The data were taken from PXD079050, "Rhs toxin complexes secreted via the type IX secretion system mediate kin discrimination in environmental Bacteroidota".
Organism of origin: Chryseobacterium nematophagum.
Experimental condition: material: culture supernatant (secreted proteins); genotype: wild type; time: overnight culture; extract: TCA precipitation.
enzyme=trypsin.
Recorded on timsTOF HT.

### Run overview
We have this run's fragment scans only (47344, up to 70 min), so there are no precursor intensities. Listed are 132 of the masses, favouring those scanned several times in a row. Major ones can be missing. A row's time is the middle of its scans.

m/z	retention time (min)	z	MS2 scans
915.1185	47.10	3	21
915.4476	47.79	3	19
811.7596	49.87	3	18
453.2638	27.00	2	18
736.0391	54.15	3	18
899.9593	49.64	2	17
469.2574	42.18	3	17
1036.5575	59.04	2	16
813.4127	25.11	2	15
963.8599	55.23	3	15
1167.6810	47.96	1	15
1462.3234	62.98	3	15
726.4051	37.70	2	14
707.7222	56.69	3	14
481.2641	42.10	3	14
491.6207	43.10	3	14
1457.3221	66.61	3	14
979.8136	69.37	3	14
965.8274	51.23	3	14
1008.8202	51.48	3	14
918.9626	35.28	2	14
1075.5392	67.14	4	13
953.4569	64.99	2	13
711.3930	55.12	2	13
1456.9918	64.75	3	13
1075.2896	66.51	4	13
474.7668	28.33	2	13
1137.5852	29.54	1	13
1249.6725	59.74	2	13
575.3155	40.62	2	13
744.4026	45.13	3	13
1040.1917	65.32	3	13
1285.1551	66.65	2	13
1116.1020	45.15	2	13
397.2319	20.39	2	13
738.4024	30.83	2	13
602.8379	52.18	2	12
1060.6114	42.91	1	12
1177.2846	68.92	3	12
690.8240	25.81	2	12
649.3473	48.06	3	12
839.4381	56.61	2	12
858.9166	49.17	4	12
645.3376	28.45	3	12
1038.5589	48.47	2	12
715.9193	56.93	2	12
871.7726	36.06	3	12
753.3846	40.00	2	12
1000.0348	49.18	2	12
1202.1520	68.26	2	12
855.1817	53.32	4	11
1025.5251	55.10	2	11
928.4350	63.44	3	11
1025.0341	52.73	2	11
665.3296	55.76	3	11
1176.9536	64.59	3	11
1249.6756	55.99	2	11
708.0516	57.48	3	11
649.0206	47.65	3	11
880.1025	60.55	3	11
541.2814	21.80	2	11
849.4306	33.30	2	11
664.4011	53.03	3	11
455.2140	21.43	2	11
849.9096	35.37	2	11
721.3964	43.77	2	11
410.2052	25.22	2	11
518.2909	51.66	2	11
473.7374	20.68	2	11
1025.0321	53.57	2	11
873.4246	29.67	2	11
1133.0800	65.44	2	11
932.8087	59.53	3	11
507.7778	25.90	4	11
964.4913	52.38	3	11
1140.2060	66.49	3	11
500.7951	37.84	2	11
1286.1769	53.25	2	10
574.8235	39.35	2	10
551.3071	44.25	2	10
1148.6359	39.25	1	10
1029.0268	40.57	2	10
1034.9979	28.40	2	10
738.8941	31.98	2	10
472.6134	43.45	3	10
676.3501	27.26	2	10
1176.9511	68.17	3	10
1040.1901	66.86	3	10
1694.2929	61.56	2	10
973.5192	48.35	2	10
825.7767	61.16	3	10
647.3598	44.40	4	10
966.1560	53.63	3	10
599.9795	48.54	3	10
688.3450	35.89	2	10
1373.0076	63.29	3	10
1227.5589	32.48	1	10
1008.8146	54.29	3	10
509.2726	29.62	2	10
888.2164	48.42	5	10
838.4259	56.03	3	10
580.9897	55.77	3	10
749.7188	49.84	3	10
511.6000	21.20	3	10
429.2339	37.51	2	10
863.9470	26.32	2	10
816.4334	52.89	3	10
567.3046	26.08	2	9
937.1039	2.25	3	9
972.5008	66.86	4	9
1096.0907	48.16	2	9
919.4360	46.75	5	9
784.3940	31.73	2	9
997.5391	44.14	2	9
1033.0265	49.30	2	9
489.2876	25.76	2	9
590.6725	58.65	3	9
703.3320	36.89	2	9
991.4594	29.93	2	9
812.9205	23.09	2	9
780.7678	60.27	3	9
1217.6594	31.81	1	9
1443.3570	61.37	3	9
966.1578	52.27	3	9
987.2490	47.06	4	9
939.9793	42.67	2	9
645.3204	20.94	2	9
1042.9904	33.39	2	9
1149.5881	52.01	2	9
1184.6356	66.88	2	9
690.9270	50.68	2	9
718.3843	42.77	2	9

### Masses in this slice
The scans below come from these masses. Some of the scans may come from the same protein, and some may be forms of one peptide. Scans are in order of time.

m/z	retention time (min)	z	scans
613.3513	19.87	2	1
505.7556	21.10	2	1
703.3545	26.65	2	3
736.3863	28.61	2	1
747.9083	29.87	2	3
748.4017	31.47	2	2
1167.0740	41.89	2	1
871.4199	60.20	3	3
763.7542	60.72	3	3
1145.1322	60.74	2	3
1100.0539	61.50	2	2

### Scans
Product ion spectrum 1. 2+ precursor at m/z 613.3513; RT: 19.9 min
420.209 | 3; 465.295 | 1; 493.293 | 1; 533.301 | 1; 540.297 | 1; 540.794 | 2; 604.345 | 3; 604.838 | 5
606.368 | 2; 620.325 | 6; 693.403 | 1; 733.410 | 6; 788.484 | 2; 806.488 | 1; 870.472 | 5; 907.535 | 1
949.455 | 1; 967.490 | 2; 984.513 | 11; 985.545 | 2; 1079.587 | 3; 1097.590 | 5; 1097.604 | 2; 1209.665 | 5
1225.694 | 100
Assigned peaks:
mz,ion
420.21,y4
620.33,y6
733.41,y7
870.47,y8
984.51,y9
1097.59,y10
493.29,b4
606.37,b5
693.40,b6
806.49,b7
907.54,b8
1079.59,b10
540.30,b10++
967.49,y9-NH3
540.79,y10-NH3++
788.48,b7-H2O
465.30,a4
604.35,precursor-H2O++
604.84,precursor-NH3++
1225.69,precursor
Top hit: KINHISITGDK
Probability correct: 99%

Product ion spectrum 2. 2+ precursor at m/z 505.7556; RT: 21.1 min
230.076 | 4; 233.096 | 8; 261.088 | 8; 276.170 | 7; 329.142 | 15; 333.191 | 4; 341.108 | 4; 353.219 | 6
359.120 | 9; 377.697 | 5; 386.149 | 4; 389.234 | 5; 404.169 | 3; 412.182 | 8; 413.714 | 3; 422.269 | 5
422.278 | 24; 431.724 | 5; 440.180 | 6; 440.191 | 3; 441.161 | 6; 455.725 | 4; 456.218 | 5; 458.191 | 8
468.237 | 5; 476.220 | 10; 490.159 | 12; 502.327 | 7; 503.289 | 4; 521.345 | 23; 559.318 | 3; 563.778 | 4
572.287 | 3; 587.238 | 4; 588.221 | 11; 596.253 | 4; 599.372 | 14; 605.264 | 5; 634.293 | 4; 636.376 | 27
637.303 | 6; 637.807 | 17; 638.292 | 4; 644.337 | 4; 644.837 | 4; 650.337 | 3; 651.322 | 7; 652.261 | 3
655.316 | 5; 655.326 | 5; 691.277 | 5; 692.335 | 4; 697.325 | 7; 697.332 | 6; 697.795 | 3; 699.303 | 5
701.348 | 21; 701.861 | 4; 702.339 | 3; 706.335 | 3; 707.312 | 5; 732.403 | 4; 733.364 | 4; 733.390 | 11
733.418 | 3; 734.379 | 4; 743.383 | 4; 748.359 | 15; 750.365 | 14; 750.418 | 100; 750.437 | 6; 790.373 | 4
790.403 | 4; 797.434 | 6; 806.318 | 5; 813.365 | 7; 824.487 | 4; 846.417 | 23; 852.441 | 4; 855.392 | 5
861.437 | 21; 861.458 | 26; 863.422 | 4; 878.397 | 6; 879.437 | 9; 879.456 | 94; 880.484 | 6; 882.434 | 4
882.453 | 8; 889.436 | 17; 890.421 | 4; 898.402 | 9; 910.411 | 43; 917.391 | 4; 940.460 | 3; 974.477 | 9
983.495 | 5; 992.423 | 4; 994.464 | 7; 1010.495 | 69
Assigned peaks:
mz,ion
422.28,y3
521.35,y4
636.38,y5
750.42,y6
879.46,y7
261.09,b2
490.16,b4
732.40,y6-H2O
733.39,y6-NH3
861.44,y7-H2O
431.72,y7-NH3++
233.10,a2
1010.50,precursor
341.11,int. END-H2O
359.12,int. END
458.19,int. ENDV
Top hit: MENDVFKK
Probability correct: 99%

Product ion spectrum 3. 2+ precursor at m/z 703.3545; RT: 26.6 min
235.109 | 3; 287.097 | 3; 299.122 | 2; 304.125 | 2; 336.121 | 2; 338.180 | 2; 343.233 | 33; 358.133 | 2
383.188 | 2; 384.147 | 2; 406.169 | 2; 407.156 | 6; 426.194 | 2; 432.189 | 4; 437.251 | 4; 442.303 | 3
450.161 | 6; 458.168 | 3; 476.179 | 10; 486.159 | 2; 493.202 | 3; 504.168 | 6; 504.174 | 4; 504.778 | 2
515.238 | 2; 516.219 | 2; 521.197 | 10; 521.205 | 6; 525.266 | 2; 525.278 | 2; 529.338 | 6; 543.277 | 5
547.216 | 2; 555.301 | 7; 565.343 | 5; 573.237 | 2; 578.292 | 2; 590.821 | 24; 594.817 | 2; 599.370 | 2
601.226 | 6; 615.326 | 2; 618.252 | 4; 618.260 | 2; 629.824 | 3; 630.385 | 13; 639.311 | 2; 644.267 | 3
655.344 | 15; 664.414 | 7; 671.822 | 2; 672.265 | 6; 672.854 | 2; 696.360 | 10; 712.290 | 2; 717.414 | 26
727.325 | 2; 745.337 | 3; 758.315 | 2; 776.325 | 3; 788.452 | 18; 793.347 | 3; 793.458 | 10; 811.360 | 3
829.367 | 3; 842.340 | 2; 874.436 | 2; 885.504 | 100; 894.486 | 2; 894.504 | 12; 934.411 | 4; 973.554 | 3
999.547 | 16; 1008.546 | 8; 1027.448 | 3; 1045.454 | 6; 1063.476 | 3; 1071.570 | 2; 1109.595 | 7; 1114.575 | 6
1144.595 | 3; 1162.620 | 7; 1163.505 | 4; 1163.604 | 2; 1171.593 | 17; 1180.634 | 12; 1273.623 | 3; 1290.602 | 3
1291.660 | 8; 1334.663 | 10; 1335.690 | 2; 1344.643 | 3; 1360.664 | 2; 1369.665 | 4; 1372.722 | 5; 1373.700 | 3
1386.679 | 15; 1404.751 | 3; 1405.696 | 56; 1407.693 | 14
Assigned peaks:
mz,ion
343.23,y3
442.30,y4
529.34,y5
630.39,y6
717.41,y7
788.45,y8
885.50,y9
999.55,y10
1114.58,y11
1171.59,y12
1334.66,y13
235.11,b2
407.16,b4
521.20,b5
618.25,b6
776.33,b8
1063.48,b11
504.17,b5-NH3
601.23,b6-NH3
672.27,b7-NH3
758.32,b8-H2O
1045.45,b11-H2O
493.20,a5
1405.70,precursor
287.10,int. GDN
336.12,int. YGD
450.16,int. YGDN
543.28,int. PASTSV
Top hit: AYGDNPASTSVPVK
Probability correct: 99%

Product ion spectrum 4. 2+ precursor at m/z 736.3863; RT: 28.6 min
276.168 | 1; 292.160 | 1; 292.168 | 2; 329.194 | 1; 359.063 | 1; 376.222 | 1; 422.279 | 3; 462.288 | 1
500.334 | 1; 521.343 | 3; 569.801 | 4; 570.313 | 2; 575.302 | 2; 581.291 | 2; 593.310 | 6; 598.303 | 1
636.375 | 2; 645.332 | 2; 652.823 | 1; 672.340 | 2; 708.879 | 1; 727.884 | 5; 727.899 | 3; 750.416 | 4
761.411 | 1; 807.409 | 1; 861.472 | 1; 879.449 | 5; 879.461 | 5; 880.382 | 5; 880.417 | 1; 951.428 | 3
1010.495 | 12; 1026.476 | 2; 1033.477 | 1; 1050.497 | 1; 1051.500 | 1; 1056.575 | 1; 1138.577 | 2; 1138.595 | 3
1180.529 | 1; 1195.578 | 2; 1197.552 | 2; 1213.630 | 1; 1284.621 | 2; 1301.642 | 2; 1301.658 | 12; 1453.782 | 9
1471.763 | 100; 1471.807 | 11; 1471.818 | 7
Relative to scan 2, the neutral mass is about 461.26 Da heavier. Recurring here: scan 2's y3, y4, y5, y6 and y7. Moved by the same mass: scan 2's b4 to 951.43 (b8 here).
Assigned peaks:
mz,ion
422.28,y3
521.34,y4
636.38,y5
750.42,y6
879.46,y7
1010.50,y8
1138.60,y9
569.80,y9++
1301.66,y10
593.31,b5
951.43,b8
1050.50,b9
1197.55,b10
1284.62,y10-NH3
575.30,b5-H2O
1033.48,b9-NH3
1180.53,b10-NH3
727.88,precursor-NH3++
1471.76,precursor
1051.50,b9 13C
Top hit: GIYKMENDVFKK
Probability correct: 99%

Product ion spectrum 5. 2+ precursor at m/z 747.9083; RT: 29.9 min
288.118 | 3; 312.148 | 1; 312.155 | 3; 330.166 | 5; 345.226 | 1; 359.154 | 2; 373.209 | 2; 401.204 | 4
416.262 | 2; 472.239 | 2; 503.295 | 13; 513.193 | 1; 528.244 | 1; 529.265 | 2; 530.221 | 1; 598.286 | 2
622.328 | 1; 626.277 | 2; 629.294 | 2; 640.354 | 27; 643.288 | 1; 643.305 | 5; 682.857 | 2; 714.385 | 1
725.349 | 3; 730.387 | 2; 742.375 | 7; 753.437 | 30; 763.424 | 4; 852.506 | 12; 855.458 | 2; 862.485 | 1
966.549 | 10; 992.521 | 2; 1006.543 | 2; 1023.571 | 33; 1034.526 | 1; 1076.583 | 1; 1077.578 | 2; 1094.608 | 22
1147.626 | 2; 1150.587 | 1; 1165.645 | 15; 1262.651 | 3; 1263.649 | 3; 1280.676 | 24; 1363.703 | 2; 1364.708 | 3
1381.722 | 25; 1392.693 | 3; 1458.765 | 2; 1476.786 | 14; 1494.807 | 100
Assigned peaks:
mz,ion
345.23,y3
416.26,y4
503.30,y5
640.35,y6
753.44,y7
852.51,y8
966.55,y9
1023.57,y10
1094.61,y11
1165.65,y12
1280.68,y13
1381.72,y14
330.17,b3
401.20,b4
472.24,b5
529.27,b6
643.31,b7
742.38,b8
855.46,b9
992.52,b10
1150.59,b12
1006.54,y10-NH3
1077.58,y11-NH3
1147.63,y12-H2O
1262.65,y13-H2O
1263.65,y13-NH3
1363.70,y14-H2O
682.86,y14-NH3++
312.16,b3-H2O
626.28,b7-NH3
725.35,b8-NH3
373.21,a4
1494.81,precursor
288.12,int. TDA
359.15,int. TDAA
1364.71,y14-H2O 13C
Top hit: ITDAAGNVIHSAVAR
Probability correct: 99%

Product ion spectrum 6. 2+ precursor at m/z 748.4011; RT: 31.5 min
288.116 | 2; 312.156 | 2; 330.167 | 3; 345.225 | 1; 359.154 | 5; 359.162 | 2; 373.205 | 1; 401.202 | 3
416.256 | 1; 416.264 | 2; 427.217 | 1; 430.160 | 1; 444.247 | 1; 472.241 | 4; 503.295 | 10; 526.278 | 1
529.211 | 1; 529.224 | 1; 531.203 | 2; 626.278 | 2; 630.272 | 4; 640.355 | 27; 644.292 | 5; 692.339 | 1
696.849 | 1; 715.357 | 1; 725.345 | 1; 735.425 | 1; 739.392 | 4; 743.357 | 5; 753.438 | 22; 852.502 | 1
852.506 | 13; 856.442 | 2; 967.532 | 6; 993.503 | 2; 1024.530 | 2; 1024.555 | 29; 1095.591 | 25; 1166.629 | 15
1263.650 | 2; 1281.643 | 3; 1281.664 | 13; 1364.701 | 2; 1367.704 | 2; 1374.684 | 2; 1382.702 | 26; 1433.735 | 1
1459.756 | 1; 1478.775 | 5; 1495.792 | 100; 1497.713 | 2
Against scan 5, the neutral mass is about 0.99 Da heavier. Shared peaks include that scan's b4, b5, y3, y4, y5, y6, y7 and y8. Moved by the same mass: scan 5's b7 to 644.29, b8 to 743.36, b9 to 856.44, b10 to 993.50, y9 to 967.53.
Assigned peaks:
mz,ion
345.23,y3
416.26,y4
503.30,y5
640.36,y6
753.44,y7
852.51,y8
967.53,y9
1024.56,y10
1095.59,y11
1166.63,y12
1281.66,y13
1382.70,y14
330.17,b3
401.20,b4
472.24,b5
644.29,b7
743.36,b8
856.44,b9
993.50,b10
735.43,y7-H2O
1263.65,y13-H2O
1364.70,y14-H2O
312.16,b3-H2O
626.28,b7-H2O
725.35,b8-H2O
444.25,a5
739.39,precursor-H2O++
1495.79,precursor
359.15,int. TDAA
Top hit: ITDAAGN(+0.98)VIHSAVAR
Probability correct: 99%

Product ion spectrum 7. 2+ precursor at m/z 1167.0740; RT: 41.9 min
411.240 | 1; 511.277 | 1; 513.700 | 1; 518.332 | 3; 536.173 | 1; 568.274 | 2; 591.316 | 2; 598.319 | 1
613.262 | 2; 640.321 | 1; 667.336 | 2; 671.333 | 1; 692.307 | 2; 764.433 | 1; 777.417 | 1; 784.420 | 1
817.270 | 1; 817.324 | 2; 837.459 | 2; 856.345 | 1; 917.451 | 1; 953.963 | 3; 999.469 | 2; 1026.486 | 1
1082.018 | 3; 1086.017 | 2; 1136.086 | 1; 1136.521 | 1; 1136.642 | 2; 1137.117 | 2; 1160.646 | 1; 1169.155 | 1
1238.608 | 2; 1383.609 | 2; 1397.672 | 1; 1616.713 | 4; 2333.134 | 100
Assigned peaks:
mz,ion
518.33,y5
777.42,y8
568.27,y11++
1383.61,y13
692.31,y13++
1082.02,y20++
591.32,b6
837.46,b8
999.47,b19-NH3++
2333.13,precursor
Top hit: VASGIYFVLM(+15.99)TNEDGSDKATAK
Probability correct: 90%

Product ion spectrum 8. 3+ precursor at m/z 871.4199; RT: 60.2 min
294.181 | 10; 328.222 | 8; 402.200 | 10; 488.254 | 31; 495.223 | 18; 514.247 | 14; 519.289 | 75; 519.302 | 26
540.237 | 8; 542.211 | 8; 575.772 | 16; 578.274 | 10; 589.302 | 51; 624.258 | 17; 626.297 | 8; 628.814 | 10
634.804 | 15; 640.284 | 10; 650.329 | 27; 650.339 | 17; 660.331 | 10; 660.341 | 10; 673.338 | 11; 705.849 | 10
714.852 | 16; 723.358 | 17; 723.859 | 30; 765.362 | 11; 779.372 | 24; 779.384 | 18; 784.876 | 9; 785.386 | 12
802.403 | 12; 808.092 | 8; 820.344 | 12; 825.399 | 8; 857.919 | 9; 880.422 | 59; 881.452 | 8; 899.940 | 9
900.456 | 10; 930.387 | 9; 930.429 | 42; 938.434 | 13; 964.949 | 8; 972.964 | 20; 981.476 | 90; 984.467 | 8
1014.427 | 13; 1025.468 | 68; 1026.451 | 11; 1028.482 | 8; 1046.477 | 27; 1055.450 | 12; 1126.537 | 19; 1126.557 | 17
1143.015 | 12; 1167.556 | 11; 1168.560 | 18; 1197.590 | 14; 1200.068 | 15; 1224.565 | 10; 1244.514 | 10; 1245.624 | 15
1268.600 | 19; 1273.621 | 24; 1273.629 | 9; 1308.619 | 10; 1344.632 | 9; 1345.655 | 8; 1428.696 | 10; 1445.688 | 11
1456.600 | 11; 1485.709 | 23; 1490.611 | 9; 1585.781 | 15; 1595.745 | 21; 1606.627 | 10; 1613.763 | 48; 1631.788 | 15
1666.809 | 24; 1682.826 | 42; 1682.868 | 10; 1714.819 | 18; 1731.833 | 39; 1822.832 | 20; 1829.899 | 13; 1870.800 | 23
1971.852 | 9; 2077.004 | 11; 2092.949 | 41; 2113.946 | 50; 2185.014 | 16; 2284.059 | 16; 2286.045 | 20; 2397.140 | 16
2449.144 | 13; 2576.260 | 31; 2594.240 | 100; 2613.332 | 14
Assigned peaks:
mz,ion
294.18,y2
519.29,y5
650.33,y6
779.37,y7
880.42,y8
981.48,y9
1167.56,y10
1268.60,y11
634.80,y11++
1585.78,y14
1682.83,y15
1829.90,y16
930.43,b8
514.25,b9++
1126.56,b10
1273.62,b11
1445.69,b13
723.36,b13++
1631.79,b14
575.77,y10-NH3++
626.30,y11-NH3++
784.88,y14-NH3++
765.36,b7-H2O
1428.70,b13-NH3
714.85,b13-NH3++
1613.76,b14-H2O
1714.82,b15-H2O
857.92,b15-H2O++
972.96,b17-H2O++
2449.14,b22-NH3
1224.57,b22-H2O++
1245.62,a11
Top hit: THDLNTTFPVFATWTTEMPGAFK
Probability correct: 99%

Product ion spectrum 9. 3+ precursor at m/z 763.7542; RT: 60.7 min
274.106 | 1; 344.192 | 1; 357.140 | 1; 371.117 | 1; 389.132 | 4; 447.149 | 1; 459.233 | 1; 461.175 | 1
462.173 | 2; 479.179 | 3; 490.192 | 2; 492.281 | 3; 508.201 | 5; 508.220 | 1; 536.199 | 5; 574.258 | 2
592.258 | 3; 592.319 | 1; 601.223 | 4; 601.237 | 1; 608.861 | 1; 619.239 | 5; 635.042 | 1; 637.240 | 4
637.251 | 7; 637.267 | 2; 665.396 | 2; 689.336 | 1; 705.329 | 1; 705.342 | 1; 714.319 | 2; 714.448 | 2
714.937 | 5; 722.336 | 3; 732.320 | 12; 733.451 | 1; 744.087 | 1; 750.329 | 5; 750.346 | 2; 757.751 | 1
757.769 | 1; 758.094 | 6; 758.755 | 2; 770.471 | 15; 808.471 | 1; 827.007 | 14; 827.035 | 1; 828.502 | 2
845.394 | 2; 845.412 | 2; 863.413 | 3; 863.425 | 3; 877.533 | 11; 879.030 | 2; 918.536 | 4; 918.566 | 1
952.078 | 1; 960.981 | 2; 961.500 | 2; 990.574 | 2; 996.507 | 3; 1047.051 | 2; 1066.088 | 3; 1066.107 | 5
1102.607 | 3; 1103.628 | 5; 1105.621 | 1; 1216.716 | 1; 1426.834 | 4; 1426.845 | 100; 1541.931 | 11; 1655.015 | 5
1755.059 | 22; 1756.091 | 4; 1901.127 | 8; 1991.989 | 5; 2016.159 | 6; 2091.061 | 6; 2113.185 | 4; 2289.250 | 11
Assigned peaks:
mz,ion
492.28,y4
733.45,y6
918.54,y9
1103.63,y11
1216.72,y12
608.86,y12++
665.40,y13++
1426.85,y14
770.47,y15++
827.01,y16++
877.53,y17++
1901.13,y18
2016.16,y19
1066.09,y20++
274.11,b3
389.13,b4
536.20,b5
637.25,b6
750.33,b7
863.41,b8
2113.19,y20-H2O
371.12,b4-H2O
619.24,b6-H2O
732.32,b7-H2O
845.41,b8-H2O
508.20,a5
722.34,a7
757.75,precursor-H2O+++
2289.25,precursor
479.18,int. DDFT
Top hit: SADDFTLIPIINAGGALKPFTK
Probability correct: 99%

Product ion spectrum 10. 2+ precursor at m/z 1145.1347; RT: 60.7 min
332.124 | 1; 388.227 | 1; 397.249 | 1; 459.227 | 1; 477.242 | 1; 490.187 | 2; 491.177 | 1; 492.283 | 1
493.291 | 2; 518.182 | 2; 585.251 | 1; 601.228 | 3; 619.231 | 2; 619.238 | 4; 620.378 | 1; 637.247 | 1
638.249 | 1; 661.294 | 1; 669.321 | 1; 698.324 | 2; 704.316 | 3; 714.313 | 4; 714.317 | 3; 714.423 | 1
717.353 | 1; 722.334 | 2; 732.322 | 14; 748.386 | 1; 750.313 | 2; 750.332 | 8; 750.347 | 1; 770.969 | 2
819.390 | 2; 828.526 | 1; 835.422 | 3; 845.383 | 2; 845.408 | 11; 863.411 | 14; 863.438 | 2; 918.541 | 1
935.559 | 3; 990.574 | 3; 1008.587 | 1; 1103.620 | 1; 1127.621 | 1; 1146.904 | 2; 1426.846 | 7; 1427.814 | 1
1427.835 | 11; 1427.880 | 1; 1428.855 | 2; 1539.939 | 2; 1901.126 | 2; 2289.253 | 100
The same neutral mass as scan 9, in a different charge state and at about the same time. Recurring here: that scan's b6, b7, b8, y4, y9, y11, y14 and y18.
Assigned peaks:
mz,ion
492.28,y4
620.38,y5
918.54,y9
1103.62,y11
1426.85,y14
1539.94,y15
1901.13,y18
1008.59,y19++
637.25,b6
750.33,b7
863.41,b8
619.24,b6-H2O
732.32,b7-H2O
845.41,b8-H2O
722.33,a7
835.42,a8
2289.25,precursor
Top hit: SADDFTLIPIINAGGALKPFTK
Probability correct: 90%

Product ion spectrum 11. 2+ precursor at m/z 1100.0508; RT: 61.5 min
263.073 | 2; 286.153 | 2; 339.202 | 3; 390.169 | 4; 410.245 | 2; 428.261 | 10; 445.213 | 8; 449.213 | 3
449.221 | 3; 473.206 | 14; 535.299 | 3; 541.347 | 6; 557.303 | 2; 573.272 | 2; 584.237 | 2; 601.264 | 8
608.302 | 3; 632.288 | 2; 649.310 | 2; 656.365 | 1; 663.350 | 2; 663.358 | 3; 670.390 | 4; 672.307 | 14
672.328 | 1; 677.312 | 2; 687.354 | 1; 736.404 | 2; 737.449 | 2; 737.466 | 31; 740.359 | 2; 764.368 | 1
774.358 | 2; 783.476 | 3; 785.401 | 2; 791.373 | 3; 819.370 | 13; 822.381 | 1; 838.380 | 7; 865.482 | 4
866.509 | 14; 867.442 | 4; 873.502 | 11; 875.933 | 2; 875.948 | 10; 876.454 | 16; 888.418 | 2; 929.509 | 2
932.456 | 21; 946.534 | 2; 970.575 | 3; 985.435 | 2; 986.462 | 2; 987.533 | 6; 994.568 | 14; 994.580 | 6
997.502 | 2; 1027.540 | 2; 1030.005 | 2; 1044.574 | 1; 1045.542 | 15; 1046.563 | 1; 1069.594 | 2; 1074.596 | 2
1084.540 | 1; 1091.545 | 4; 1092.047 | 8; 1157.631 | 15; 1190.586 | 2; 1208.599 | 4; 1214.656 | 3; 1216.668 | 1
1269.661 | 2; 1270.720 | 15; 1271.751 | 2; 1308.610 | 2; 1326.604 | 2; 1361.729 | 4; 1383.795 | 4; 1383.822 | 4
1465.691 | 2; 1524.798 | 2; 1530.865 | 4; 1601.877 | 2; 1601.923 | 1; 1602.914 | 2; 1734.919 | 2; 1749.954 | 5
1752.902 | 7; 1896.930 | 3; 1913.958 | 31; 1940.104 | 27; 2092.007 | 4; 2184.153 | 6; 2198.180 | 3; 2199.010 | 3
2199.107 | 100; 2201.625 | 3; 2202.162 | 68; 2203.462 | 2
Assigned peaks:
mz,ion
535.30,y4
663.36,y5
873.50,y7
987.53,y8
1214.66,y10
1361.73,y11
1524.80,y12
875.95,y14++
1913.96,y15
286.15,b2
449.22,b3
838.38,b6
985.44,b7
1326.60,b10
1084.54,y9-NH3
867.44,y14-NH3++
1896.93,y15-NH3
1308.61,b10-H2O
1091.55,precursor-NH3++
2199.11,precursor
876.45,y14++ 13C
1092.05,precursor-NH3++ 13C
Top hit: WVYPEYFLNNPIQFNVR
Probability correct: 99%

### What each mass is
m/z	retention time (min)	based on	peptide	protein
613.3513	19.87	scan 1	KINHISITGDK	T9SS C-terminal target domain-containing protein (A0A3M7L9A0)
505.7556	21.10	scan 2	MENDVFKK	T9SS C-terminal target domain-containing protein (A0A3M7L9A0)
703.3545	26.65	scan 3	AYGDNPASTSVPVK	T9SS C-terminal target domain-containing protein (A0A3M7L9A0)
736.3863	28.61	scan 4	GIYKMENDVFKK	T9SS C-terminal target domain-containing protein (A0A3M7L9A0)
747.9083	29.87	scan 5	ITDAAGNVIHSAVAR	T9SS C-terminal target domain-containing protein (A0A3M7L9A0)
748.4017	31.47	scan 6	ITDAAGN(+0.98)VIHSAVAR	T9SS C-terminal target domain-containing protein (A0A3M7L9A0)
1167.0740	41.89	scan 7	VASGIYFVLM(+15.99)TNEDGSDKATAK	T9SS C-terminal target domain-containing protein (A0A3M7L9A0)
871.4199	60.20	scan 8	THDLNTTFPVFATWTTEMPGAFK	T9SS C-terminal target domain-containing protein (A0A3M7L9A0)
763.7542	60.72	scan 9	SADDFTLIPIINAGGALKPFTK	T9SS C-terminal target domain-containing protein (A0A3M7L9A0)
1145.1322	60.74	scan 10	SADDFTLIPIINAGGALKPFTK	T9SS C-terminal target domain-containing protein (A0A3M7L9A0)
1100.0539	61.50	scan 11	WVYPEYFLNNPIQFNVR	T9SS C-terminal target domain-containing protein (A0A3M7L9A0)

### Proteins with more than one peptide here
- Scans 1, 2, 3, 4, 5, 6, 7, 8, 9, 10 and 11: 9 peptides of T9SS C-terminal target domain-containing protein (D1632_15845, A0A3M7L9A0). These scans cover residues 119-129, 183-205, 351-367, 392-403, 450-471, 491-504, 685-699 and 715-736 of its 741 residues.